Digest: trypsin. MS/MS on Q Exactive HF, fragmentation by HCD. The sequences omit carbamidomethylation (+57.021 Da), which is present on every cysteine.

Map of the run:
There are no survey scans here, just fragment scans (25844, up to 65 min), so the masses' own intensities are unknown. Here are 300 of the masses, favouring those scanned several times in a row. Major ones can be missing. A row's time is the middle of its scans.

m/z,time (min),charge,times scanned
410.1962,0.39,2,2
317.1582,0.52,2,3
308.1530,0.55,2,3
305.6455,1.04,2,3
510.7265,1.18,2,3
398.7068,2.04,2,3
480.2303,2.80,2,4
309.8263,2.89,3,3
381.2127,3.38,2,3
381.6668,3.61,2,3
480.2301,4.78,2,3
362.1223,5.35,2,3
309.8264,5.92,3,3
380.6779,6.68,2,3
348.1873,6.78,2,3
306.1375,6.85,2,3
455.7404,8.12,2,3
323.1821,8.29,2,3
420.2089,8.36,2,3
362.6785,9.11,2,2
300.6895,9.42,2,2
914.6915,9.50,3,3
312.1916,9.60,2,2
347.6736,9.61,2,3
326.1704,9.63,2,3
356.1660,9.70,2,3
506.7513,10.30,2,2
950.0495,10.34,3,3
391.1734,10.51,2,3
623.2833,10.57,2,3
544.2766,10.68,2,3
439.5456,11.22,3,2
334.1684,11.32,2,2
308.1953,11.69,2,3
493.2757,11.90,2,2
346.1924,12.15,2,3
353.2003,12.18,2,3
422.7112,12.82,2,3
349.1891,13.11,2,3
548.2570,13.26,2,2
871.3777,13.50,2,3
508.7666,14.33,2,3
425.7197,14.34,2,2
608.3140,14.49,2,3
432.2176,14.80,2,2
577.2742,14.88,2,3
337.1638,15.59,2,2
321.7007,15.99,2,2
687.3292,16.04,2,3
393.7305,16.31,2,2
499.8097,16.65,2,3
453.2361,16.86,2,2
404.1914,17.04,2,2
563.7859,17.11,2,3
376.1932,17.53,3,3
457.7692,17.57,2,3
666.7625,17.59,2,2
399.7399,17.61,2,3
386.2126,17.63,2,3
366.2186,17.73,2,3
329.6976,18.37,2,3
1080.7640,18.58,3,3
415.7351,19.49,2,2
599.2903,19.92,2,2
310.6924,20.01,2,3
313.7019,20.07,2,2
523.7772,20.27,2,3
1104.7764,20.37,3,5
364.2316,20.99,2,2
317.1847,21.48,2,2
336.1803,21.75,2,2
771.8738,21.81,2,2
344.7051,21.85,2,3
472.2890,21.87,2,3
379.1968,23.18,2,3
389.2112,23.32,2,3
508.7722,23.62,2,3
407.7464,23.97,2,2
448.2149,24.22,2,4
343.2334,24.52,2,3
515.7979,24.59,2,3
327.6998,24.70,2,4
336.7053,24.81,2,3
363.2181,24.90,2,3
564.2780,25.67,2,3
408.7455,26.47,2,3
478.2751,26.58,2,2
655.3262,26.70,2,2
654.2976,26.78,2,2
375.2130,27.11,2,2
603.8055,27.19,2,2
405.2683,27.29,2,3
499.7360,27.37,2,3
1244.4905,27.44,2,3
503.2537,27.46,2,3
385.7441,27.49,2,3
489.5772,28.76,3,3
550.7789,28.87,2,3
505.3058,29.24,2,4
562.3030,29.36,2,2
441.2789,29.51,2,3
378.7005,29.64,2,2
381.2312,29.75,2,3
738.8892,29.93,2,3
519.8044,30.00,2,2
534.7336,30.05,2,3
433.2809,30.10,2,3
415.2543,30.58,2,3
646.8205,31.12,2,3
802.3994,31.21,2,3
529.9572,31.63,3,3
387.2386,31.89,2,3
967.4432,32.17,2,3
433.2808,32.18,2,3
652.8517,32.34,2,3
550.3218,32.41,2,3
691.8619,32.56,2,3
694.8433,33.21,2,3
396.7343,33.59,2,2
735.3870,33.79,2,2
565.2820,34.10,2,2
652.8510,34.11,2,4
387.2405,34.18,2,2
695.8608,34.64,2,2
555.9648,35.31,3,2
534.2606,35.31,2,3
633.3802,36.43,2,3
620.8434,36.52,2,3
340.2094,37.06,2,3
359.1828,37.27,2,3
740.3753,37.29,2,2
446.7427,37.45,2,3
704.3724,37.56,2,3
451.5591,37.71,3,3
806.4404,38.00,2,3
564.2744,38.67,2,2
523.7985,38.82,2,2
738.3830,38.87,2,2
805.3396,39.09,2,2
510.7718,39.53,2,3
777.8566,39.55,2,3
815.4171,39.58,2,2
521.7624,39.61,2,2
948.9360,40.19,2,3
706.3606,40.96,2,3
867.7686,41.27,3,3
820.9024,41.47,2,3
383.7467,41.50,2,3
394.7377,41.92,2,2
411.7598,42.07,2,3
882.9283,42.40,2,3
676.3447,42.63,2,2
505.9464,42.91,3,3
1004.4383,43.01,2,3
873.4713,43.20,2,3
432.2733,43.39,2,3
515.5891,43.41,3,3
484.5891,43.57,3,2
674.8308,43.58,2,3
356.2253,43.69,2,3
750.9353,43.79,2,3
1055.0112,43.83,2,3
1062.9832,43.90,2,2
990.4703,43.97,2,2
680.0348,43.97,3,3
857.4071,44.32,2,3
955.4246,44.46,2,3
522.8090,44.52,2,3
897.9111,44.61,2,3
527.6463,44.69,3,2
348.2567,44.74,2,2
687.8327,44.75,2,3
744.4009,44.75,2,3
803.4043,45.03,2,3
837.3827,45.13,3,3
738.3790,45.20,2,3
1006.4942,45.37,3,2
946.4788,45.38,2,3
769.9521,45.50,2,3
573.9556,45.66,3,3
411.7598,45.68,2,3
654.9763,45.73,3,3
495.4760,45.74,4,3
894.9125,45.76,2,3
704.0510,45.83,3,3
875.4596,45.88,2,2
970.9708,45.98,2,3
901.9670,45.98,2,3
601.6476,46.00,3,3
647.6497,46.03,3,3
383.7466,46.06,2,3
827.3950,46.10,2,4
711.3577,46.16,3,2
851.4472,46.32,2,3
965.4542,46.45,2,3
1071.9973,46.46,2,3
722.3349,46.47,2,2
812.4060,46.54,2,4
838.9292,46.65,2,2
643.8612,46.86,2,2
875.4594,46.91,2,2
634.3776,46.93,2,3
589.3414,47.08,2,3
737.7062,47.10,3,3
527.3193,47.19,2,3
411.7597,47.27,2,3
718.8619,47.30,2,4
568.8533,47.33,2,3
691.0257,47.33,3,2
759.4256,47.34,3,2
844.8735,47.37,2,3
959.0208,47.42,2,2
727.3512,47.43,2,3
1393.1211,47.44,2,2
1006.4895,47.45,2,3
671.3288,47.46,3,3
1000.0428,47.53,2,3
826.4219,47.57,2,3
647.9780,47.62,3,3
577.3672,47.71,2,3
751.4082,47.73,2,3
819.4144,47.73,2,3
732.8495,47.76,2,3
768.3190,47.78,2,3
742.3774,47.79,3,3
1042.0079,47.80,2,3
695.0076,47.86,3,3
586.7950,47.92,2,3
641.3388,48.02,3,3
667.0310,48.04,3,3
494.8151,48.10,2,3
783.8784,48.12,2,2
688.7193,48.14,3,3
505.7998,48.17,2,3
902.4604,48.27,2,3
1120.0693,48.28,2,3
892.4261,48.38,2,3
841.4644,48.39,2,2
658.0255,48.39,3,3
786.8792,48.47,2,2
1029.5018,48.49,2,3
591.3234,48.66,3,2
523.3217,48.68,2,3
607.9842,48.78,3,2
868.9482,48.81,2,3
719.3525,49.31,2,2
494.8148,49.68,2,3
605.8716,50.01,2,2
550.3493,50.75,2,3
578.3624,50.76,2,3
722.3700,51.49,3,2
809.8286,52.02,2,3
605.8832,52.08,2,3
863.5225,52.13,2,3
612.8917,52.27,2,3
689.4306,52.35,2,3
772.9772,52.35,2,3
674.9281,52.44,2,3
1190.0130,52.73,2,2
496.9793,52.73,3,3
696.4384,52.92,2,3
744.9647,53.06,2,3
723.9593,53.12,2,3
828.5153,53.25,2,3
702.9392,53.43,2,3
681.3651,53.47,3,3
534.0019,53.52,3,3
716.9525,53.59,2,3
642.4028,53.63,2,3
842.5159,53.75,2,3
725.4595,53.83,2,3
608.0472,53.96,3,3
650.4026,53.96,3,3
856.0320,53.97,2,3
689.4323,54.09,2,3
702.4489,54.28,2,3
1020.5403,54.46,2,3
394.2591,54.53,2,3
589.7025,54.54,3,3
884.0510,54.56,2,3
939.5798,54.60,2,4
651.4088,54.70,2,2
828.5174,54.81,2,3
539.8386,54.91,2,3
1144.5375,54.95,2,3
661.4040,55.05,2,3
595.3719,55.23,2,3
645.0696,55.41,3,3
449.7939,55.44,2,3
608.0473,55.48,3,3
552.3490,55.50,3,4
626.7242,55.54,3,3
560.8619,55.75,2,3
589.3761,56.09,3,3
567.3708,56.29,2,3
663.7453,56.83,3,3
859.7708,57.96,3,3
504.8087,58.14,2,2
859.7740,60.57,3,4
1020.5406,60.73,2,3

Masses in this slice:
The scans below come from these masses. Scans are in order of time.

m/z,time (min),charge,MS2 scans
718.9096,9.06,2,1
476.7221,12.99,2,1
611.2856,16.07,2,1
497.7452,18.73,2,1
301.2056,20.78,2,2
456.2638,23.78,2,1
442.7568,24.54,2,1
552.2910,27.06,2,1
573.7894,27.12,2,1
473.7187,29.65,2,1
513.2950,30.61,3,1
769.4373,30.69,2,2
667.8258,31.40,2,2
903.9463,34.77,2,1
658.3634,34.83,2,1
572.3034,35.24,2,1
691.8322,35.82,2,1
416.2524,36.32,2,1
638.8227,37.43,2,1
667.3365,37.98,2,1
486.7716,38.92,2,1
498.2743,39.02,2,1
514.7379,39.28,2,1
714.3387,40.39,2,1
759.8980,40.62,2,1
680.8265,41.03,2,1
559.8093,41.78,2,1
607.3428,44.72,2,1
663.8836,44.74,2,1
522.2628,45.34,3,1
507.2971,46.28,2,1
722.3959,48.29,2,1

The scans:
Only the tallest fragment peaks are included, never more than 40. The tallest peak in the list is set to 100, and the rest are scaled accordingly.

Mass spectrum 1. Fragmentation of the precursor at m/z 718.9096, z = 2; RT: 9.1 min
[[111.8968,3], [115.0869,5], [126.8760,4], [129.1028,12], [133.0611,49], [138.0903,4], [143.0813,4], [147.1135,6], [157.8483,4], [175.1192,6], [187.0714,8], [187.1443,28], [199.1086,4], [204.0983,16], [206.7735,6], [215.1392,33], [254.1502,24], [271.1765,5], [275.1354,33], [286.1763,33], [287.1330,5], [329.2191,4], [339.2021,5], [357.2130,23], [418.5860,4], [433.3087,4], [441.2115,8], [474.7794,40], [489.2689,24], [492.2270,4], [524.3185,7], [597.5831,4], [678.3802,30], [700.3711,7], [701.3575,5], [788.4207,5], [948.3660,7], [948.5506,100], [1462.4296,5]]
Best candidate: no peptide assigned

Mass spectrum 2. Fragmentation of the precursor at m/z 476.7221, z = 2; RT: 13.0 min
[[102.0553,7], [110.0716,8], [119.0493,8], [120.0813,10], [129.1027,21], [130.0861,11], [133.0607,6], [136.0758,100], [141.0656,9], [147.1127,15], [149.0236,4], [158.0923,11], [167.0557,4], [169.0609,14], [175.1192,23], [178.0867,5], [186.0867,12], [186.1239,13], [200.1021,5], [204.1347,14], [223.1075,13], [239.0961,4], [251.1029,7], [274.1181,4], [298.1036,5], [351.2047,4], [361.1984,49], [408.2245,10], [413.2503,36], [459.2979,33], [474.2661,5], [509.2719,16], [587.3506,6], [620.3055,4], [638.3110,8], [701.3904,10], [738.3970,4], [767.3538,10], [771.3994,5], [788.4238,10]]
Best candidate: ANEETGFGK (confident, 99%)
Assignments:
| m/z | ion |
|---|---|
| 102.0553 | imm. E |
| 120.0813 | imm. F |
| 129.1027 | y(1)-H2O |
| 130.0861 | y(1)-NH3 |
| 147.1127 | y(1) |
| 158.0923 | a(2) |
| 169.0609 | b(2)-NH3 |
| 186.0867 | b(2) |
| 186.1239 | y(2)-H2O |
| 204.1347 | y(2) |
| 298.1036 | b(3)-NH3 |
| 351.2047 | y(3) |
| 408.2245 | y(4) |
| 509.2719 | y(5) |
| 620.3055 | y(6)-H2O |
| 638.3110 | y(6) |
| 767.3538 | y(7) |
Another precursor seems to contribute: YSNINNVK (2+), giving b(2) 251.1029, y(4) 474.2661, y(5) 587.3506, y(6) 701.3904, y(7) 788.4238

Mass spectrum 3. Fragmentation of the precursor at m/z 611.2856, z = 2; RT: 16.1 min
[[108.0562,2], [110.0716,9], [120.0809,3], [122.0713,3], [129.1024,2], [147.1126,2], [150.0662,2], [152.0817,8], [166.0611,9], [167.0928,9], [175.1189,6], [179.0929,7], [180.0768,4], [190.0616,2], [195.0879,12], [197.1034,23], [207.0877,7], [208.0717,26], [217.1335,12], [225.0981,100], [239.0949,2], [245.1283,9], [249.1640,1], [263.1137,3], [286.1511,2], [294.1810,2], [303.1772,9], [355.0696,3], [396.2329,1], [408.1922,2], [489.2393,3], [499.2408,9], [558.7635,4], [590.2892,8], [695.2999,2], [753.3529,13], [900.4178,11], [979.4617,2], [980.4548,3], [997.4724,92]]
Best candidate: SHPFYTGEQR (confident, 99%)
Assignments:
| m/z | ion |
|---|---|
| 110.0716 | imm. H |
| 120.0809 | imm. F |
| 175.1189 | y(1) |
| 197.1034 | a(2) |
| 207.0877 | b(2)-H2O |
| 217.1335 | internal PF-CO |
| 225.0981 | b(2) |
| 245.1283 | internal PF |
| 286.1511 | y(2)-NH3 |
| 303.1772 | y(2) |
| 408.1922 | internal PFY |
| 489.2393 | y(4) |
| 499.2408 | y(8)++ |
| 558.7635 | y(9)-H2O++ |
| 590.2892 | y(5) |
| 695.2999 | internal PFYTGE |
| 753.3529 | y(6) |
| 900.4178 | y(7) |
| 979.4617 | y(8)-H2O |
| 980.4548 | y(8)-NH3 |
| 997.4724 | y(8) |

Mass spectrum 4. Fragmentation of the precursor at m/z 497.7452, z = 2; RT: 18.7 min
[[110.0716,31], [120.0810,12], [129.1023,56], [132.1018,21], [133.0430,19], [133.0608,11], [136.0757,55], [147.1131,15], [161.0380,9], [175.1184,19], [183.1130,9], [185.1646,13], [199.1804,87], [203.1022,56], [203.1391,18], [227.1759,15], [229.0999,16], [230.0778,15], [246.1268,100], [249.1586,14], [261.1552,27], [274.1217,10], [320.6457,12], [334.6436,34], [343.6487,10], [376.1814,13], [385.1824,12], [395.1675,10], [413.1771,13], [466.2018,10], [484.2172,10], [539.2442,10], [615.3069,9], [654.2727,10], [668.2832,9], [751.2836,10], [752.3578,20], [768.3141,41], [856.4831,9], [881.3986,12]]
Best candidate: LLNDYDNK (confident, 99%)
Assignments:
| m/z | ion |
|---|---|
| 129.1023 | y(1)-H2O |
| 136.0757 | imm. Y |
| 147.1131 | y(1) |
| 199.1804 | a(2) |
| 227.1759 | b(2) |
| 261.1552 | y(2) |
| 376.1814 | y(3) |
| 539.2442 | y(4) |
| 654.2727 | y(5) |
| 751.2836 | y(6)-NH3 |
| 768.3141 | y(6) |
| 881.3986 | y(7) |

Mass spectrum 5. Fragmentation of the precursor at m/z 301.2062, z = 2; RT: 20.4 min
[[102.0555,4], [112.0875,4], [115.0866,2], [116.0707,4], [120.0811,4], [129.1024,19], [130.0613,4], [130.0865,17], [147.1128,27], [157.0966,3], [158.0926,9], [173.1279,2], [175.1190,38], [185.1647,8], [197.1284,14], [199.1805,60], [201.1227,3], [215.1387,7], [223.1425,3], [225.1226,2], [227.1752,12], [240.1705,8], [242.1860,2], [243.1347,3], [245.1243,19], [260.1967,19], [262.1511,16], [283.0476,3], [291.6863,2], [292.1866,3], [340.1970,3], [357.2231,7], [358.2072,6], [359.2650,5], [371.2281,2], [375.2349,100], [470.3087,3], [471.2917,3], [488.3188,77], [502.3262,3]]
Best candidate: none found

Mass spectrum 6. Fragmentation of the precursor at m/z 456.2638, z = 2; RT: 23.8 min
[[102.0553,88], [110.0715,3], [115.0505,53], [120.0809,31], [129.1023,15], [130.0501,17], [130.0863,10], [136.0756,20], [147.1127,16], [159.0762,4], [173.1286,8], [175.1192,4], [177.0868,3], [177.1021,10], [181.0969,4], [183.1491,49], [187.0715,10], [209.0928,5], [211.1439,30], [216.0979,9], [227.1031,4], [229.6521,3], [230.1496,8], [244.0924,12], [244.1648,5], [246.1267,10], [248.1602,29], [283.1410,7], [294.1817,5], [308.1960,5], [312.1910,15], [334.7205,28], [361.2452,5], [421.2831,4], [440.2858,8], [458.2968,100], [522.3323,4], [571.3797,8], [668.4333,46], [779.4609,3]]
Best candidate: GGEPLPLTK (confident, 99%)
Assignments:
| m/z | ion |
|---|---|
| 102.0553 | imm. E |
| 115.0505 | b(2) |
| 129.1023 | y(1)-H2O |
| 130.0863 | y(1)-NH3 |
| 147.1127 | y(1) |
| 159.0762 | internal GE-CO |
| 183.1491 | internal PL-CO |
| 187.0715 | internal GE |
| 209.0928 | internal EP-H2O |
| 211.1439 | internal PL |
| 216.0979 | a(3) |
| 227.1031 | internal EP |
| 229.6521 | y(4)++ |
| 230.1496 | y(2)-H2O |
| 244.0924 | b(3) |
| 248.1602 | y(2) |
| 294.1817 | internal PLT-H2O |
| 308.1960 | internal PLP |
| 312.1910 | internal PLT |
| 334.7205 | y(6)++ |
| 361.2452 | y(3) |
| 421.2831 | internal PLPL |
| 440.2858 | y(4)-H2O |
| 458.2968 | y(4) |
| 571.3797 | y(5) |
| 668.4333 | y(6) |
| 779.4609 | y(7)-H2O |

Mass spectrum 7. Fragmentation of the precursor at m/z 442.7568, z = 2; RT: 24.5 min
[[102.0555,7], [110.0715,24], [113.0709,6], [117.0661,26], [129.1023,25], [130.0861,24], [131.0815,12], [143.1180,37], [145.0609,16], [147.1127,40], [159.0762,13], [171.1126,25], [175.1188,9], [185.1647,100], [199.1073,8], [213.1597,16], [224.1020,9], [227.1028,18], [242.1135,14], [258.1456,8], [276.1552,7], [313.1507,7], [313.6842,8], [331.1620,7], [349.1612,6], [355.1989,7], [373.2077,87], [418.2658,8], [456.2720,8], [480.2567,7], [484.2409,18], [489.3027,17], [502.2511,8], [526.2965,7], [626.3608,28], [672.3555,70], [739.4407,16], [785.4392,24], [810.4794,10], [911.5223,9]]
Best candidate: VLGIEPEK (confident, 99%)
Assignments:
| m/z | ion |
|---|---|
| 102.0555 | imm. E |
| 129.1023 | y(1)-H2O |
| 130.0861 | y(1)-NH3 |
| 143.1180 | internal LG-CO |
| 147.1127 | y(1) |
| 171.1126 | internal LG |
| 185.1647 | a(2) |
| 199.1073 | internal EP-CO |
| 213.1597 | b(2) |
| 227.1028 | internal EP |
| 258.1456 | y(2)-H2O |
| 276.1552 | y(2) |
| 355.1989 | y(3)-H2O |
| 373.2077 | y(3) |
| 484.2409 | y(4)-H2O |
| 502.2511 | y(4) |
| 672.3555 | y(6) |
| 785.4392 | y(7) |
Another precursor seems to contribute: SGLGTTAIHAGTLK (3+), giving b(2) 145.0609, y(4) 418.2658, y(5) 489.3027, y(6) 626.3608, y(7) 739.4407, y(8) 810.4794

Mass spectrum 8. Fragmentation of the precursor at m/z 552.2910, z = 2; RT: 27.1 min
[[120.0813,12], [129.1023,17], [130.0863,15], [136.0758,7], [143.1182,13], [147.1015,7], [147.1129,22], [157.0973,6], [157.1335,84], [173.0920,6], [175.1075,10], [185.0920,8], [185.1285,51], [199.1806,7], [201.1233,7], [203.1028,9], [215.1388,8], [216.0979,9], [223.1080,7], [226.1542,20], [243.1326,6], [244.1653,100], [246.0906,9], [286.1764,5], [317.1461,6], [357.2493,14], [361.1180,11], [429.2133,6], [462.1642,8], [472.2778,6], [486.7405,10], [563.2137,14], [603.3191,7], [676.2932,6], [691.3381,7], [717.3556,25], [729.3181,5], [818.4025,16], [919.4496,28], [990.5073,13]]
Best candidate: LATTNMDIPK (confident, 99%)
Assignments:
| m/z | ion |
|---|---|
| 129.1023 | y(1)-H2O |
| 130.0863 | y(1)-NH3 |
| 147.1129 | y(1) |
| 157.1335 | a(2) |
| 173.0920 | internal AT |
| 175.1075 | internal TT-CO |
| 185.0920 | internal TT-H2O |
| 185.1285 | b(2) |
| 203.1028 | internal TT |
| 216.0979 | internal TN |
| 226.1542 | y(2)-H2O |
| 244.1653 | y(2) |
| 246.0906 | internal NM |
| 286.1764 | b(3) |
| 317.1461 | internal TTN |
| 357.2493 | y(3) |
| 361.1180 | internal NMD |
| 462.1642 | internal TNMD |
| 472.2778 | y(4) |
| 486.7405 | y(9)-H2O++ |
| 603.3191 | y(5) |
| 717.3556 | y(6) |
| 729.3181 | b(7)-H2O |
| 818.4025 | y(7) |
| 919.4496 | y(8) |
| 990.5073 | y(9) |

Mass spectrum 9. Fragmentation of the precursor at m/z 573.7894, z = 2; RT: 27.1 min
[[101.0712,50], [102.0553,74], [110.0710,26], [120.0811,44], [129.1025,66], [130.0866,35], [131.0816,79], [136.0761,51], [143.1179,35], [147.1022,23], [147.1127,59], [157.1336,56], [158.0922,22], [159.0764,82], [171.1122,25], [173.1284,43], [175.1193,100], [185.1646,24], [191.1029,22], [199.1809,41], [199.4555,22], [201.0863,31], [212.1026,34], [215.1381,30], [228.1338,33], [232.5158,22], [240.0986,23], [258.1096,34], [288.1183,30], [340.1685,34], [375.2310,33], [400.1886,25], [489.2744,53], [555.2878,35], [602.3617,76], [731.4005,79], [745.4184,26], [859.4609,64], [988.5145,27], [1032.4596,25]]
Best candidate: SAEQEINSLR (confident, 99%)
Assignments:
| m/z | ion |
|---|---|
| 101.0712 | imm. Q |
| 102.0553 | imm. E |
| 131.0816 | a(2) |
| 158.0922 | y(1)-NH3 |
| 159.0764 | b(2) |
| 175.1193 | y(1) |
| 288.1183 | b(3) |
| 375.2310 | y(3) |
| 489.2744 | y(4) |
| 602.3617 | y(5) |
| 731.4005 | y(6) |
| 859.4609 | y(7) |
| 988.5145 | y(8) |

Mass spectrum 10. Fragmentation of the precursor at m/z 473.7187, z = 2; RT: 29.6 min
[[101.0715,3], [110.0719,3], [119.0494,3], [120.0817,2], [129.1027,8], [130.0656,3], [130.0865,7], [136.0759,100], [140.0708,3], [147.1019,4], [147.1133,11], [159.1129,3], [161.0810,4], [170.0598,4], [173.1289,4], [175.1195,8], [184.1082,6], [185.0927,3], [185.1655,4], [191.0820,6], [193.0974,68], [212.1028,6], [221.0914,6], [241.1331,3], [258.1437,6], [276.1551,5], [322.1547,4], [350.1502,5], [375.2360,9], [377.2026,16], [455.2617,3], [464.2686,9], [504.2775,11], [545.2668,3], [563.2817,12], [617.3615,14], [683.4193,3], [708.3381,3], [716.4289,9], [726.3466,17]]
Best candidate: GYYWTEK (confident, 99%)
Assignments:
| m/z | ion |
|---|---|
| 129.1027 | y(1)-H2O |
| 130.0865 | y(1)-NH3 |
| 136.0759 | imm. Y |
| 147.1133 | y(1) |
| 193.0974 | a(2) |
| 221.0914 | b(2) |
| 258.1437 | y(2)-H2O |
| 276.1551 | y(2) |
| 322.1547 | internal YW-CO |
| 350.1502 | internal YW |
| 377.2026 | y(3) |
| 545.2668 | y(4)-H2O |
| 563.2817 | y(4) |
| 708.3381 | y(5)-H2O |
| 726.3466 | y(5) |

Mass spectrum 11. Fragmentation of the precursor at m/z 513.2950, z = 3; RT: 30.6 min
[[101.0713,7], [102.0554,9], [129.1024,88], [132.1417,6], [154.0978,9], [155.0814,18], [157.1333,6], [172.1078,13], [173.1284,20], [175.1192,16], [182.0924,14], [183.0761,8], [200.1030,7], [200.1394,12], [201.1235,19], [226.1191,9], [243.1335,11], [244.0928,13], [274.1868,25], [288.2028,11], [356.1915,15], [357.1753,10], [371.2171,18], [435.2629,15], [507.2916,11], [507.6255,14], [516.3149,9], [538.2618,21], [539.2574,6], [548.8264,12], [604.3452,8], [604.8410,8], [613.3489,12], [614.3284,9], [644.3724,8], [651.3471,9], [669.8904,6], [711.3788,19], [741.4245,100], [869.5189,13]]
Best candidate: QALENIKPQIEVR (confident, 99%)
Assignments:
| m/z | ion |
|---|---|
| 101.0713 | a(1) |
| 102.0554 | imm. E |
| 172.1078 | a(2) |
| 175.1192 | y(1) |
| 182.0924 | b(2)-H2O |
| 183.0761 | b(2)-NH3 |
| 200.1030 | b(2) |
| 226.1191 | internal PQ |
| 243.1335 | internal LE |
| 244.0928 | internal EN |
| 274.1868 | y(2) |
| 357.1753 | internal LEN |
| 371.2171 | y(6)++ |
| 435.2629 | y(7)++ |
| 507.2916 | precursor-H2O+++ |
| 507.6255 | precursor-H2O+++ M+1 |
| 516.3149 | y(4) |
| 538.2618 | b(5)-H2O |
| 548.8264 | y(9)++ |
| 604.3452 | y(10)-H2O++ |
| 604.8410 | y(10)-NH3++ |
| 613.3489 | y(10)++ |
| 644.3724 | y(5) |
| 651.3471 | b(6)-H2O |
| 669.8904 | y(11)++ |
| 741.4245 | y(6) |
| 869.5189 | y(7) |

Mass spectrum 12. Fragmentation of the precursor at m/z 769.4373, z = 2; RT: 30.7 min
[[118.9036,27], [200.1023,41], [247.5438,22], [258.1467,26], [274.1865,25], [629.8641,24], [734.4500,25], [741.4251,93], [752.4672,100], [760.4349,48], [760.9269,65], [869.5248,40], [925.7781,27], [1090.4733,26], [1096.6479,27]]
The same neutral mass as scan 11, in a different charge state and at about the same time. The peaks in common include scan 11's b(2), y(2), y(6) and y(7).
Best candidate: QALENIKPQIEVR (probable, 90%)
Assignments:
| m/z | ion |
|---|---|
| 200.1023 | b(2) |
| 274.1865 | y(2) |
| 741.4251 | y(6) |
| 760.4349 | precursor-H2O++ |
| 760.9269 | precursor-NH3++ |
| 869.5248 | y(7) |
| 1096.6479 | y(9) |

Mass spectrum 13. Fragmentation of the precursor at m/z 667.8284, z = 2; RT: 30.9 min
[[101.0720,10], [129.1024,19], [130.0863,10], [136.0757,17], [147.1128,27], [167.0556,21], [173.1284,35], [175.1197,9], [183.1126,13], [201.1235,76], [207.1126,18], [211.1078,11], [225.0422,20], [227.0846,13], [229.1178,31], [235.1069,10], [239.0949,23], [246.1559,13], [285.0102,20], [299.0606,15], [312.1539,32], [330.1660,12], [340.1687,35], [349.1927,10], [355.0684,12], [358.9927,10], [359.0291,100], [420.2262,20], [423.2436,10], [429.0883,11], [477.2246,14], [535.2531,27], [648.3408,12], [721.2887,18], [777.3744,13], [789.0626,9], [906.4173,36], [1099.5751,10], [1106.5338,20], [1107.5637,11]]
Best candidate: EVTVEEIN[+0.9840]AAMK (confident, 99%)
Assignments:
| m/z | ion |
|---|---|
| 129.1024 | y(1)-H2O |
| 130.0863 | y(1)-NH3 |
| 147.1128 | y(1) |
| 201.1235 | a(2) |
| 211.1078 | b(2)-H2O |
| 229.1178 | b(2) |
| 312.1539 | b(3)-H2O |
| 330.1660 | b(3) |
| 349.1927 | y(3) |
| 420.2262 | y(4) |
| 535.2531 | y(5) |
| 648.3408 | y(6) |
| 777.3744 | y(7) |
| 906.4173 | y(8) |
| 1106.5338 | y(10) |

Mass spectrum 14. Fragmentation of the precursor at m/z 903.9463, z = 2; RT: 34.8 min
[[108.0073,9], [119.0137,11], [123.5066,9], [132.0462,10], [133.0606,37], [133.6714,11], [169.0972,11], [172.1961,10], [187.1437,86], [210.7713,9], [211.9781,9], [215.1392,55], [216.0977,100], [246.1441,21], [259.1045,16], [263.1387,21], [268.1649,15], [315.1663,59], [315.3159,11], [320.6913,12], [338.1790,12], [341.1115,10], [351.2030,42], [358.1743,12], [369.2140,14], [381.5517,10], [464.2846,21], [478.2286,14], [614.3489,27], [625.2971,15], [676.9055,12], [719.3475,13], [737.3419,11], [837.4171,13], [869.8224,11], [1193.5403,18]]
Best candidate: SQVYSTAVDNQPAVTIN (probable, 90%)
Assignments:
| m/z | ion |
|---|---|
| 133.0606 | y(1) |
| 216.0977 | b(2) |
| 246.1441 | y(2) |
| 268.1649 | internal PAV |
| 315.1663 | b(3) |
| 369.2140 | internal PAVT |
| 478.2286 | b(4) |
| 614.3489 | y(6) |
| 737.3419 | b(7) |
| 1193.5403 | b(11) |

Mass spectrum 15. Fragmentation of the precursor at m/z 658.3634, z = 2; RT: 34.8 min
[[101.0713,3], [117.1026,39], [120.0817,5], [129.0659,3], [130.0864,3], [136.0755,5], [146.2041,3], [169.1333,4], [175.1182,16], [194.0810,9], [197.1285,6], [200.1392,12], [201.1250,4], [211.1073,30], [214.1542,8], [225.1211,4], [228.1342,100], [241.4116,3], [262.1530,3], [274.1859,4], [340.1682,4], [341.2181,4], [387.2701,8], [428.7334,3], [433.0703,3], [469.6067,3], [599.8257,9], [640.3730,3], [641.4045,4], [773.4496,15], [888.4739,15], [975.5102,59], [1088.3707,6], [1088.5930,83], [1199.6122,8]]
Best candidate: VQISDDGTIIVR (confident, 99%)
Assignments:
| m/z | ion |
|---|---|
| 101.0713 | imm. Q |
| 175.1182 | y(1) |
| 200.1392 | a(2) |
| 201.1250 | internal IS |
| 211.1073 | b(2)-NH3 |
| 228.1342 | b(2) |
| 274.1859 | y(2) |
| 341.2181 | b(3) |
| 387.2701 | y(3) |
| 599.8257 | y(11)-H2O++ |
| 641.4045 | y(6)-NH3 |
| 773.4496 | y(7) |
| 888.4739 | y(8) |
| 975.5102 | y(9) |
| 1088.5930 | y(10) |
| 1199.6122 | y(11)-NH3 |

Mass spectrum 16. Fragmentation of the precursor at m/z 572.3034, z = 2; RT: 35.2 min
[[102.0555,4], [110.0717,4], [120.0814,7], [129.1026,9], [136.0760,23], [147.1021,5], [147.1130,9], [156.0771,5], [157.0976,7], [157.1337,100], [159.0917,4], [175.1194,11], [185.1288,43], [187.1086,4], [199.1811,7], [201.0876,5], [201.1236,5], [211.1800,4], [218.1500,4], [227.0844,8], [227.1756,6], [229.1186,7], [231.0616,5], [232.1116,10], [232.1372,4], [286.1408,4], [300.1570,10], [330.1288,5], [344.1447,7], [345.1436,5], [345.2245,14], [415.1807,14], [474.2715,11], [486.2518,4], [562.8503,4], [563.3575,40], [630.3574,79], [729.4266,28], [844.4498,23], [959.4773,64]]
Best candidate: ALDDVGVELGR (confident, 99%)
Assignments:
| m/z | ion |
|---|---|
| 102.0555 | imm. E |
| 129.1026 | internal VG-CO |
| 157.0976 | internal VG |
| 157.1337 | a(2) |
| 175.1194 | y(1) |
| 185.1288 | b(2) |
| 201.1236 | internal LD-CO |
| 229.1186 | internal LD |
| 231.0616 | internal DD |
| 232.1372 | y(2) |
| 286.1408 | internal GVE |
| 300.1570 | b(3) |
| 330.1288 | internal DDV |
| 344.1447 | internal LDD |
| 345.2245 | y(3) |
| 415.1807 | b(4) |
| 474.2715 | y(4) |
| 630.3574 | y(6) |
| 729.4266 | y(7) |
| 844.4498 | y(8) |
| 959.4773 | y(9) |

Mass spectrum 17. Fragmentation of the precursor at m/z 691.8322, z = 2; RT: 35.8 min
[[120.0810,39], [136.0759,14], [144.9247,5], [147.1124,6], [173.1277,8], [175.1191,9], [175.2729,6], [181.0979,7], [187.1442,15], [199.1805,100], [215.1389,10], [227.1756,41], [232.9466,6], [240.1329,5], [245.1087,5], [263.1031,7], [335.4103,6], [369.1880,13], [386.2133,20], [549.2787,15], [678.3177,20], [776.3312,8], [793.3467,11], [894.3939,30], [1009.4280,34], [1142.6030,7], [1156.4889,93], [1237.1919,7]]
Best candidate: IIFDTDEYPNR (confident, 99%)
Assignments:
| m/z | ion |
|---|---|
| 120.0810 | imm. F |
| 136.0759 | imm. Y |
| 175.1191 | y(1) |
| 199.1805 | a(2) |
| 227.1756 | b(2) |
| 263.1031 | internal FD |
| 369.1880 | y(3)-NH3 |
| 386.2133 | y(3) |
| 549.2787 | y(4) |
| 678.3177 | y(5) |
| 776.3312 | y(6)-NH3 |
| 793.3467 | y(6) |
| 894.3939 | y(7) |
| 1009.4280 | y(8) |
| 1156.4889 | y(9) |

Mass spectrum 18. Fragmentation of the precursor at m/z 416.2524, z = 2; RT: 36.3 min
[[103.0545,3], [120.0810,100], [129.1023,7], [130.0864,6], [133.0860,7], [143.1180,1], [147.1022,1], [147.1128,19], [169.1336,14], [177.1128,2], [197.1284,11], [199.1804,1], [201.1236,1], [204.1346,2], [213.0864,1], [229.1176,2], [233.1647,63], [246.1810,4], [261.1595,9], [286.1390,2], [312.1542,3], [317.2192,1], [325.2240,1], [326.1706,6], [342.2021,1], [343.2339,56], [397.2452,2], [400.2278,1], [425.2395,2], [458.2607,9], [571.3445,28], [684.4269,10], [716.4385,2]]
Best candidate: FLLDPVK (likely, 75%); alternatively FIIDPVK (unlikely, 20%)
I/L variants: identical fragment masses.
Assignments, taking the likeliest candidate:
| m/z | ion |
|---|---|
| 120.0810 | imm. F |
| 129.1023 | y(1)-H2O |
| 130.0864 | y(1)-NH3 |
| 147.1128 | y(1) |
| 169.1336 | internal PV-CO |
| 197.1284 | internal PV |
| 201.1236 | internal LD-CO |
| 213.0864 | internal DP |
| 229.1176 | internal LD |
| 233.1647 | a(2) |
| 246.1810 | y(2) |
| 261.1595 | b(2) |
| 312.1542 | internal DPV |
| 325.2240 | y(3)-H2O |
| 326.1706 | internal LDP |
| 342.2021 | internal LLD |
| 343.2339 | y(3) |
| 425.2395 | internal LDPV |
| 458.2607 | y(4) |
| 571.3445 | y(5) |
| 684.4269 | y(6) |

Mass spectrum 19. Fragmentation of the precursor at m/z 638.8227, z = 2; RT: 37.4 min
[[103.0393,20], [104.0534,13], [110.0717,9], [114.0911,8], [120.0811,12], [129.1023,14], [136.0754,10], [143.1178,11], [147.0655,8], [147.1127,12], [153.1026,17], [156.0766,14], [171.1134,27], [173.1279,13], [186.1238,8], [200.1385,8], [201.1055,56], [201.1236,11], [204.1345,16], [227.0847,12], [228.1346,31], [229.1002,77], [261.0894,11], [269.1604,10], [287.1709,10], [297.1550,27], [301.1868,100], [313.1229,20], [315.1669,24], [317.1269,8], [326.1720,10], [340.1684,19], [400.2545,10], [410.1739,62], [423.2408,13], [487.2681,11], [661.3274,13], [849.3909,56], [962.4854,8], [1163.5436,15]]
Best candidate: LGGSIGMSSWPGK (confident, 99%)
Assignments:
| m/z | ion |
|---|---|
| 104.0534 | imm. M |
| 129.1023 | y(1)-H2O |
| 143.1178 | a(2) |
| 147.1127 | y(1) |
| 153.1026 | b(2)-H2O |
| 171.1134 | b(2) |
| 173.1279 | internal SI-CO |
| 186.1238 | y(2)-H2O |
| 200.1385 | a(3) |
| 201.1236 | internal SI |
| 204.1345 | y(2) |
| 228.1346 | b(3) |
| 287.1709 | a(4) |
| 297.1550 | b(4)-H2O |
| 301.1868 | y(3) |
| 315.1669 | b(4) |
| 487.2681 | y(4) |
| 661.3274 | y(6) |
| 849.3909 | y(8) |
| 962.4854 | y(9) |
| 1163.5436 | y(12) |

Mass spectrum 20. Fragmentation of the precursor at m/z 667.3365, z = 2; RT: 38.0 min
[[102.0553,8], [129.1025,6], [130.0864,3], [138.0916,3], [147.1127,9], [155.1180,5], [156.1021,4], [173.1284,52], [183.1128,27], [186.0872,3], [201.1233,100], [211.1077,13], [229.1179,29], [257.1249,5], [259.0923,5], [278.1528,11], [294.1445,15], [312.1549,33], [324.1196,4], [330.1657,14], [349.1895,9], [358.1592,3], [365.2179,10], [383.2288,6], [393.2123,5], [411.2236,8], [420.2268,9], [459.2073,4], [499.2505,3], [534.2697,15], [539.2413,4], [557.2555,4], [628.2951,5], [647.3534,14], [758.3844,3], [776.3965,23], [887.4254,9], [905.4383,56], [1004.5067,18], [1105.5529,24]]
Compared with scan 13, the neutral mass is about 0.98 Da lighter. The peaks in common include scan 13's b(2), b(3), y(1), y(3) and y(4). Shifted by that mass: scan 13's y(5) to 534.2697, y(6) to 647.3534, y(7) to 776.3965, y(8) to 905.4383, y(10) to 1105.5529.
Best candidate: EVTVEEINAAMK (confident, 99%)
Assignments:
| m/z | ion |
|---|---|
| 102.0553 | a(1) |
| 129.1025 | y(1)-H2O |
| 130.0864 | y(1)-NH3 |
| 147.1127 | y(1) |
| 186.0872 | internal NA |
| 201.1233 | a(2) |
| 211.1077 | b(2)-H2O |
| 229.1179 | b(2) |
| 257.1249 | internal NAA |
| 259.0923 | internal EE |
| 278.1528 | y(2) |
| 312.1549 | b(3)-H2O |
| 330.1657 | b(3) |
| 349.1895 | y(3) |
| 358.1592 | internal VEE |
| 411.2236 | b(4)-H2O |
| 420.2268 | y(4) |
| 459.2073 | internal TVEE |
| 534.2697 | y(5) |
| 647.3534 | y(6) |
| 758.3844 | y(7)-H2O |
| 776.3965 | y(7) |
| 887.4254 | y(8)-H2O |
| 905.4383 | y(8) |
| 1004.5067 | y(9) |
| 1105.5529 | y(10) |

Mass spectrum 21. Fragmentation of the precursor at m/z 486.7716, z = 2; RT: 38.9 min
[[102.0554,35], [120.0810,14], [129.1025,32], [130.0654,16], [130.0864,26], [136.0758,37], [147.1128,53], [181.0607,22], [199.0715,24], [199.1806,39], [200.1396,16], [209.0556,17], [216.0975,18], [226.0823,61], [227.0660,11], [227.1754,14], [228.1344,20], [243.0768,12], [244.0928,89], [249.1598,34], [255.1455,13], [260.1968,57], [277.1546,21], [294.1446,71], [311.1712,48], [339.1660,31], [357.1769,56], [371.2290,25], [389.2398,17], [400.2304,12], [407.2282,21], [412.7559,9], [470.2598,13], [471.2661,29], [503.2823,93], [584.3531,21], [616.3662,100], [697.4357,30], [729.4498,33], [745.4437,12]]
Best candidate: ENILNELK (confident, 99%)
Assignments:
| m/z | ion |
|---|---|
| 102.0554 | a(1) |
| 129.1025 | y(1)-H2O |
| 130.0864 | y(1)-NH3 |
| 147.1128 | y(1) |
| 199.1806 | internal IL-CO |
| 200.1396 | internal NI-CO |
| 216.0975 | a(2) |
| 226.0823 | b(2)-H2O |
| 227.0660 | b(2)-NH3 |
| 227.1754 | internal IL |
| 228.1344 | internal NI |
| 244.0928 | b(2) |
| 260.1968 | y(2) |
| 339.1660 | b(3)-H2O |
| 357.1769 | b(3) |
| 371.2290 | y(3)-H2O |
| 389.2398 | y(3) |
| 470.2598 | b(4) |
| 503.2823 | y(4) |
| 616.3662 | y(5) |
| 729.4498 | y(6) |

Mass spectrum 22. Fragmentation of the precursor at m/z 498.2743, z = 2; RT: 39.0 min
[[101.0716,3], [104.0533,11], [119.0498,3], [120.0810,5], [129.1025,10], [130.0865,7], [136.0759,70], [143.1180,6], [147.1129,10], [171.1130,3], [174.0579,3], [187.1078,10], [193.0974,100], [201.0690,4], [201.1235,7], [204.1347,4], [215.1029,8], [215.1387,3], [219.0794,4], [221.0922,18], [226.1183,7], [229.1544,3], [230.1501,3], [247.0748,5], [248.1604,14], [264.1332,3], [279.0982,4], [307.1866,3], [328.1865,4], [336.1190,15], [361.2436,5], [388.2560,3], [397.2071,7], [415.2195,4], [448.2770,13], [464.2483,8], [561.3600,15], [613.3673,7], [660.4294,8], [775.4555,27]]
Best candidate: GYDVLSLTK (confident, 99%)
Assignments:
| m/z | ion |
|---|---|
| 129.1025 | y(1)-H2O |
| 130.0865 | y(1)-NH3 |
| 136.0759 | imm. Y |
| 147.1129 | y(1) |
| 187.1078 | internal DV-CO |
| 193.0974 | a(2) |
| 201.1235 | internal LS |
| 215.1029 | internal DV |
| 215.1387 | internal LT |
| 221.0922 | b(2) |
| 230.1501 | y(2)-H2O |
| 248.1604 | y(2) |
| 279.0982 | internal YD |
| 328.1865 | internal DVL |
| 336.1190 | b(3) |
| 361.2436 | y(3) |
| 415.2195 | internal DVLS |
| 448.2770 | y(4) |
| 561.3600 | y(5) |
| 660.4294 | y(6) |
| 775.4555 | y(7) |

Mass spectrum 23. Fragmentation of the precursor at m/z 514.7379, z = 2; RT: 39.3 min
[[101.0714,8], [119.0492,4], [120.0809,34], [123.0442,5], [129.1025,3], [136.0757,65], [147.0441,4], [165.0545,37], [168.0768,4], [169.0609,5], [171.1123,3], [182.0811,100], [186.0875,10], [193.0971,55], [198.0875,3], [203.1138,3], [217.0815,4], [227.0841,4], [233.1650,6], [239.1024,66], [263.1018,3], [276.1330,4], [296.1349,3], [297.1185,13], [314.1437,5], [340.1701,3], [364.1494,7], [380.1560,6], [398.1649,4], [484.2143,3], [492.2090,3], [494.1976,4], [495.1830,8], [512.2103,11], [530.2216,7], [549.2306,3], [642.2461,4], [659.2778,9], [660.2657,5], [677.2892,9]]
Best candidate: QGQTDFIGY (confident, 99%)
Assignments:
| m/z | ion |
|---|---|
| 101.0714 | a(1) |
| 120.0809 | imm. F |
| 136.0757 | imm. Y |
| 168.0768 | b(2)-H2O |
| 169.0609 | b(2)-NH3 |
| 171.1123 | internal IG |
| 182.0811 | y(1) |
| 186.0875 | b(2) |
| 217.0815 | internal TD |
| 239.1024 | y(2) |
| 263.1018 | internal DF |
| 296.1349 | b(3)-H2O |
| 297.1185 | b(3)-NH3 |
| 314.1437 | b(3) |
| 364.1494 | internal TDF |
| 398.1649 | b(4)-NH3 |
| 492.2090 | internal QTDF |
| 512.2103 | b(5)-H2O |
| 530.2216 | b(5) |
| 659.2778 | b(6)-H2O |
| 660.2657 | b(6)-NH3 |
| 677.2892 | b(6) |

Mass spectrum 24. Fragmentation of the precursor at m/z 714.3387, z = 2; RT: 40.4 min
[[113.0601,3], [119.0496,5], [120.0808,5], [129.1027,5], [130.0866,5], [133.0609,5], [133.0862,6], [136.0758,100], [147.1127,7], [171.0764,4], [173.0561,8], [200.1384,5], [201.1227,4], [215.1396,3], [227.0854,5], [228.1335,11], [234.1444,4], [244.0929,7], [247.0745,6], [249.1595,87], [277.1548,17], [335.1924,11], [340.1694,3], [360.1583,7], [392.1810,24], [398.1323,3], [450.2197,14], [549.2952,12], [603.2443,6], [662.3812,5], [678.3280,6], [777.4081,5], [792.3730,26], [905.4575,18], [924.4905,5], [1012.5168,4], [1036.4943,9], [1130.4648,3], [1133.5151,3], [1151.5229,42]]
Best candidate: YIDMLNEVDTSK (confident, 99%)
Assignments:
| m/z | ion |
|---|---|
| 129.1027 | y(1)-H2O |
| 130.0866 | y(1)-NH3 |
| 136.0758 | imm. Y |
| 147.1127 | y(1) |
| 200.1384 | internal LN-CO |
| 228.1335 | internal LN |
| 234.1444 | y(2) |
| 244.0929 | internal NE |
| 247.0745 | internal DM |
| 249.1595 | a(2) |
| 277.1548 | b(2) |
| 335.1924 | y(3) |
| 360.1583 | internal IDM |
| 392.1810 | b(3) |
| 450.2197 | y(4) |
| 678.3280 | y(6) |
| 792.3730 | y(7) |
| 905.4575 | y(8) |
| 1036.4943 | y(9) |
| 1133.5151 | y(10)-H2O |
| 1151.5229 | y(10) |

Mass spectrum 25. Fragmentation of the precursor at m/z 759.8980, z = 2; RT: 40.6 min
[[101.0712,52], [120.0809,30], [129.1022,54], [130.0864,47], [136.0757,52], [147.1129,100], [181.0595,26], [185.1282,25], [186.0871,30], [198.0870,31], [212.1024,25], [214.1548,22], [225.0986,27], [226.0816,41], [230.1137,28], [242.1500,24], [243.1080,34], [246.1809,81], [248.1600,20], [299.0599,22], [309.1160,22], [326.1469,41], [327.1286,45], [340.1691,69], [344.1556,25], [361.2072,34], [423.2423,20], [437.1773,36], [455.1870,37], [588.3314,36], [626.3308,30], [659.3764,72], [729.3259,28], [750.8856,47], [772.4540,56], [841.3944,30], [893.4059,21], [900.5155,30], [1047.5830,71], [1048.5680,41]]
Best candidate: QNTQFQIANLDVK (confident, 99%)
Assignments:
| m/z | ion |
|---|---|
| 101.0712 | a(1) |
| 120.0809 | imm. F |
| 129.1022 | y(1)-H2O |
| 130.0864 | y(1)-NH3 |
| 147.1129 | y(1) |
| 185.1282 | internal IA |
| 186.0871 | internal AN |
| 212.1024 | internal TQ-H2O |
| 214.1548 | internal QI-CO |
| 225.0986 | b(2)-H2O |
| 226.0816 | b(2)-NH3 |
| 230.1137 | internal TQ |
| 242.1500 | internal QI |
| 243.1080 | b(2) |
| 246.1809 | y(2) |
| 326.1469 | b(3)-H2O |
| 327.1286 | b(3)-NH3 |
| 344.1556 | b(3) |
| 361.2072 | y(3) |
| 455.1870 | b(4)-NH3 |
| 588.3314 | y(5) |
| 659.3764 | y(6) |
| 729.3259 | b(6)-H2O |
| 750.8856 | precursor-H2O++ |
| 772.4540 | y(7) |
| 900.5155 | y(8) |
| 1047.5830 | y(9) |

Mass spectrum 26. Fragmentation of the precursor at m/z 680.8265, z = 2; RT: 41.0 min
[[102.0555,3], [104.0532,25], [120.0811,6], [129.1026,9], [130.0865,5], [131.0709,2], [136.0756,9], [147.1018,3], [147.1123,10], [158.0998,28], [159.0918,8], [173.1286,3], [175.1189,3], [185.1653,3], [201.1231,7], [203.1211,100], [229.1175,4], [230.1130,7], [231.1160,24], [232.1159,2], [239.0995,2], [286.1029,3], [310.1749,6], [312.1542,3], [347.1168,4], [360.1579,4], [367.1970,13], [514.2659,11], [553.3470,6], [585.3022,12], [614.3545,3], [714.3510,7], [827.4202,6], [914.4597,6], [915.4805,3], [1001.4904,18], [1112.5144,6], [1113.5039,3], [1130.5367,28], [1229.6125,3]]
Best candidate: MVESSLEAFGYK (confident, 99%)
Assignments:
| m/z | ion |
|---|---|
| 102.0555 | imm. E |
| 104.0532 | imm. M |
| 120.0811 | imm. F |
| 129.1026 | y(1)-H2O |
| 130.0865 | y(1)-NH3 |
| 136.0756 | imm. Y |
| 147.1123 | y(1) |
| 173.1286 | internal SL-CO |
| 201.1231 | internal SL |
| 203.1211 | a(2) |
| 229.1175 | internal VE |
| 231.1160 | b(2) |
| 310.1749 | y(2) |
| 360.1579 | b(3) |
| 367.1970 | y(3) |
| 514.2659 | y(4) |
| 585.3022 | y(5) |
| 714.3510 | y(6) |
| 827.4202 | y(7) |
| 914.4597 | y(8) |
| 1001.4904 | y(9) |
| 1112.5144 | y(10)-H2O |
| 1113.5039 | y(10)-NH3 |
| 1130.5367 | y(10) |
| 1229.6125 | y(11) |

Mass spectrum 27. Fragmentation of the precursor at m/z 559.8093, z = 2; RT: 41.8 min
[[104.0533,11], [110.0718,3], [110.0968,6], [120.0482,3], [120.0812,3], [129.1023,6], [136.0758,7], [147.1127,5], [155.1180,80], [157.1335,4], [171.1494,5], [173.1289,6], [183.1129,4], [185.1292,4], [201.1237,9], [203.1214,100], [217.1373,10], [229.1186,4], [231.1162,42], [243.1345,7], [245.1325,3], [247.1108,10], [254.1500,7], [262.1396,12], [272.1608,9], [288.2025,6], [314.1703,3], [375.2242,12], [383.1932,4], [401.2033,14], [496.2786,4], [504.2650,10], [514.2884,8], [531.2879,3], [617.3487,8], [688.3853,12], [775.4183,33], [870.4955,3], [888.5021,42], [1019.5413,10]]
Best candidate: VMLSALEIDK (confident, 99%)
Assignments:
| m/z | ion |
|---|---|
| 104.0533 | imm. M |
| 129.1023 | y(1)-H2O |
| 147.1127 | y(1) |
| 157.1335 | internal AL-CO |
| 173.1289 | internal LS-CO |
| 183.1129 | internal LS-H2O |
| 185.1292 | internal AL |
| 201.1237 | internal LS |
| 203.1214 | a(2) |
| 217.1373 | internal ML-CO |
| 229.1186 | internal ID |
| 231.1162 | b(2) |
| 243.1345 | internal LE |
| 245.1325 | internal ML |
| 254.1500 | internal LSA-H2O |
| 262.1396 | y(2) |
| 272.1608 | internal LSA |
| 314.1703 | internal ALE |
| 375.2242 | y(3) |
| 401.2033 | internal SALE |
| 504.2650 | y(4) |
| 617.3487 | y(5) |
| 688.3853 | y(6) |
| 775.4183 | y(7) |
| 870.4955 | y(8)-H2O |
| 888.5021 | y(8) |
| 1019.5413 | y(9) |

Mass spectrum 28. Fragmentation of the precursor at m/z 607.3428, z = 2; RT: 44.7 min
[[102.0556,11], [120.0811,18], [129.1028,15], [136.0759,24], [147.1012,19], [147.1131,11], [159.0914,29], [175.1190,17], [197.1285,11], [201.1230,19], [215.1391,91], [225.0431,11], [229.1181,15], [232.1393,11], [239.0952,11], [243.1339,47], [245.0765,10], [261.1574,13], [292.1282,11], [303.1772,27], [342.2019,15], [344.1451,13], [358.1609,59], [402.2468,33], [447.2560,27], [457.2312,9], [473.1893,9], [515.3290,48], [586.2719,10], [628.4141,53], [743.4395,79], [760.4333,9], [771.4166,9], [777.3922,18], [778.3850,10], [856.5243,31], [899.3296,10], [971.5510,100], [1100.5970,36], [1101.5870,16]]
Best candidate: IEDIDLIVAGR (confident, 99%)
Assignments:
| m/z | ion |
|---|---|
| 102.0556 | imm. E |
| 175.1190 | y(1) |
| 201.1230 | internal DI-CO |
| 215.1391 | a(2) |
| 229.1181 | internal DI |
| 232.1393 | y(2) |
| 243.1339 | b(2) |
| 245.0765 | internal ED |
| 303.1772 | y(3) |
| 342.2019 | internal IDL |
| 344.1451 | internal DID |
| 358.1609 | b(3) |
| 402.2468 | y(4) |
| 457.2312 | internal DIDL |
| 473.1893 | internal EDID |
| 515.3290 | y(5) |
| 586.2719 | b(5) |
| 628.4141 | y(6) |
| 743.4395 | y(7) |
| 856.5243 | y(8) |
| 971.5510 | y(9) |
| 1100.5970 | y(10) |

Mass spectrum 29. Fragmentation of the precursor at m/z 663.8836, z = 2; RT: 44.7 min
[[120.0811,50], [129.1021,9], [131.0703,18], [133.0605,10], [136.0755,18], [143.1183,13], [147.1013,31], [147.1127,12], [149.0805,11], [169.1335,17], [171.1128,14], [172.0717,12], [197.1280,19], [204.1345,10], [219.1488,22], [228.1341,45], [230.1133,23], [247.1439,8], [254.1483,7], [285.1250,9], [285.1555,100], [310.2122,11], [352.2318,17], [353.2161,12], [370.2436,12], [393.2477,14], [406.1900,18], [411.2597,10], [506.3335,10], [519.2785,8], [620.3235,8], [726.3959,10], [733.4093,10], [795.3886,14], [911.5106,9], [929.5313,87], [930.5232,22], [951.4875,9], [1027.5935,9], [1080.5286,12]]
Best candidate: INGIPVLTISN[+0.9840]GK (probable, 95%)
Assignments:
| m/z | ion |
|---|---|
| 129.1021 | y(1)-H2O |
| 143.1183 | internal GI-CO |
| 147.1127 | y(1) |
| 169.1335 | internal PV-CO |
| 171.1128 | internal GI |
| 172.0717 | internal NG |
| 197.1280 | internal PV |
| 204.1345 | y(2) |
| 228.1341 | b(2) |
| 285.1555 | b(3) |
| 310.2122 | internal IPV |
| 406.1900 | y(4) |
| 411.2597 | internal PVLT |
| 519.2785 | y(5) |
| 620.3235 | y(6) |
| 733.4093 | y(7) |
| 911.5106 | y(9)-H2O |
| 929.5313 | y(9) |

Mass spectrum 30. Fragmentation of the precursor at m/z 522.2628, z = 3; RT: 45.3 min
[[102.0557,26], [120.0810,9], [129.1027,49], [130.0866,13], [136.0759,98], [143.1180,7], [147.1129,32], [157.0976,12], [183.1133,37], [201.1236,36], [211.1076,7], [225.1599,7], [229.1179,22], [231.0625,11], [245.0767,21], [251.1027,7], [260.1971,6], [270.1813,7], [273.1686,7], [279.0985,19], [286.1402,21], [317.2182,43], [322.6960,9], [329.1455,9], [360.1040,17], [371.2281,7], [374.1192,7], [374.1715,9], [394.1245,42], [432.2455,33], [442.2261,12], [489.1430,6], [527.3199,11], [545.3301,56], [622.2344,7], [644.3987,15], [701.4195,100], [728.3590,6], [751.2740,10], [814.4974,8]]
Best candidate: EVYDDEIGVIDGIK (confident, 99%)
Assignments:
| m/z | ion |
|---|---|
| 102.0557 | a(1) |
| 129.1027 | y(1)-H2O |
| 130.0866 | y(1)-NH3 |
| 136.0759 | imm. Y |
| 147.1129 | y(1) |
| 157.0976 | internal GV |
| 201.1236 | a(2) |
| 211.1076 | b(2)-H2O |
| 229.1179 | b(2) |
| 231.0625 | internal DD |
| 245.0767 | internal DE |
| 251.1027 | internal YD-CO |
| 260.1971 | y(2) |
| 270.1813 | internal IGV |
| 273.1686 | y(5)++ |
| 279.0985 | internal YD |
| 286.1402 | internal IDG |
| 317.2182 | y(3) |
| 360.1040 | internal DDE |
| 374.1715 | b(3)-H2O |
| 394.1245 | internal YDD |
| 432.2455 | y(4) |
| 527.3199 | y(5)-H2O |
| 545.3301 | y(5) |
| 622.2344 | b(5) |
| 644.3987 | y(6) |
| 701.4195 | y(7) |
| 751.2740 | b(6) |
| 814.4974 | y(8) |

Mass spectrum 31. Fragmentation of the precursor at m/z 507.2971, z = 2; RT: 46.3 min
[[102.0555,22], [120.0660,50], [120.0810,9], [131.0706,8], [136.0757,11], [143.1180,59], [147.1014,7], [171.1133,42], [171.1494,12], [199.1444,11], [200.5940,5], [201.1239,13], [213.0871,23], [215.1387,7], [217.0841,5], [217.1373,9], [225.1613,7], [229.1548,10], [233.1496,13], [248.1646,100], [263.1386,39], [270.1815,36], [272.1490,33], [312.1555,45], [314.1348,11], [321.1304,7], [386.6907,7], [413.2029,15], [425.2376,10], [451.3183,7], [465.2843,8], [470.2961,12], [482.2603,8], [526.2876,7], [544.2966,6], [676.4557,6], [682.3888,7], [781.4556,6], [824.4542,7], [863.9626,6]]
Best candidate: GIVVTPDVLT (confident, 99%)
Assignments:
| m/z | ion |
|---|---|
| 102.0555 | y(1)-H2O |
| 120.0660 | y(1) |
| 143.1180 | a(2) |
| 171.1133 | b(2) |
| 215.1387 | y(2)-H2O |
| 233.1496 | y(2) |
| 270.1815 | b(3) |
| 312.1555 | internal PDV |
| 314.1348 | internal TPD |
| 413.2029 | internal VTPD |
| 425.2376 | internal PDVL |
| 470.2961 | b(5) |
| 526.2876 | y(5)-H2O |
| 544.2966 | y(5) |
| 682.3888 | b(7) |
| 781.4556 | b(8) |

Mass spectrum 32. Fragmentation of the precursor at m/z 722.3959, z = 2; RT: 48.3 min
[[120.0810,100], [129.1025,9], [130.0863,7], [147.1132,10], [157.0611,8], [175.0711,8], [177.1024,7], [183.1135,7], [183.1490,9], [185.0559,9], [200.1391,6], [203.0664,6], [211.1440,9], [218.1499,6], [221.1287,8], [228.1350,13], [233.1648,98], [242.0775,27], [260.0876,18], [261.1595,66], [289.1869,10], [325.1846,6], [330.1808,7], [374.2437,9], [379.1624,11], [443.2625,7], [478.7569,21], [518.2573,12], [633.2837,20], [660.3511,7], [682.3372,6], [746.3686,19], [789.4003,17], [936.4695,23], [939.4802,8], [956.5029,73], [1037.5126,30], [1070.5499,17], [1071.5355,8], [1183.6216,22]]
Best candidate: FILNPLIDNEQK (confident, 99%)
Assignments:
| m/z | ion |
|---|---|
| 120.0810 | imm. F |
| 129.1025 | y(1)-H2O |
| 130.0863 | y(1)-NH3 |
| 147.1132 | y(1) |
| 183.1490 | internal PL-CO |
| 200.1391 | internal LN-CO |
| 211.1440 | internal PL |
| 228.1350 | internal LN |
| 233.1648 | a(2) |
| 261.1595 | b(2) |
| 325.1846 | internal LNP |
| 374.2437 | b(3) |
| 478.7569 | y(8)++ |
| 518.2573 | y(4) |
| 633.2837 | y(5) |
| 682.3372 | internal PLIDNE |
| 746.3686 | y(6) |
| 939.4802 | y(8)-NH3 |
| 956.5029 | y(8) |
| 1070.5499 | y(9) |
| 1183.6216 | y(10) |

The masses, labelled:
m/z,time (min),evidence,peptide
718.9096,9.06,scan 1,no label
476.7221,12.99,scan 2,ANEETGFGK
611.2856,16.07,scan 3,SHPFYTGEQR
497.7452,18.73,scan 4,LLNDYDNK
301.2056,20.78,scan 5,no label
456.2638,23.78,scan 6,GGEPLPLTK
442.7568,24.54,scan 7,VLGIEPEK
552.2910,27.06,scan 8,LATTNMDIPK
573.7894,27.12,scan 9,SAEQEINSLR
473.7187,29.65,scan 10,GYYWTEK
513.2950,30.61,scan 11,QALENIKPQIEVR
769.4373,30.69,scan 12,QALENIKPQIEVR
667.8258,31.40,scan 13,EVTVEEIN[+0.9840]AAMK
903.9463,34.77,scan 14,SQVYSTAVDNQPAVTIN
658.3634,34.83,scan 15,VQISDDGTIIVR
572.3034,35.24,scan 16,ALDDVGVELGR
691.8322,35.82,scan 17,IIFDTDEYPNR
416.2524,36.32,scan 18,FLLDPVK (I or L uncertain)
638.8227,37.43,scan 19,LGGSIGMSSWPGK
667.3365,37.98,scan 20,EVTVEEINAAMK
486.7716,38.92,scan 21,ENILNELK
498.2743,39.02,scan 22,GYDVLSLTK
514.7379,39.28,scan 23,QGQTDFIGY
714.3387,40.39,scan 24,YIDMLNEVDTSK
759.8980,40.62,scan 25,QNTQFQIANLDVK
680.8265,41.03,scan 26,MVESSLEAFGYK
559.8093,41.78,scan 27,VMLSALEIDK
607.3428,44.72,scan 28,IEDIDLIVAGR
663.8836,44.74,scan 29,INGIPVLTISN[+0.9840]GK
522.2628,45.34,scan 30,EVYDDEIGVIDGIK
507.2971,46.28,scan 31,GIVVTPDVLT
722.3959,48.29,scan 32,FILNPLIDNEQK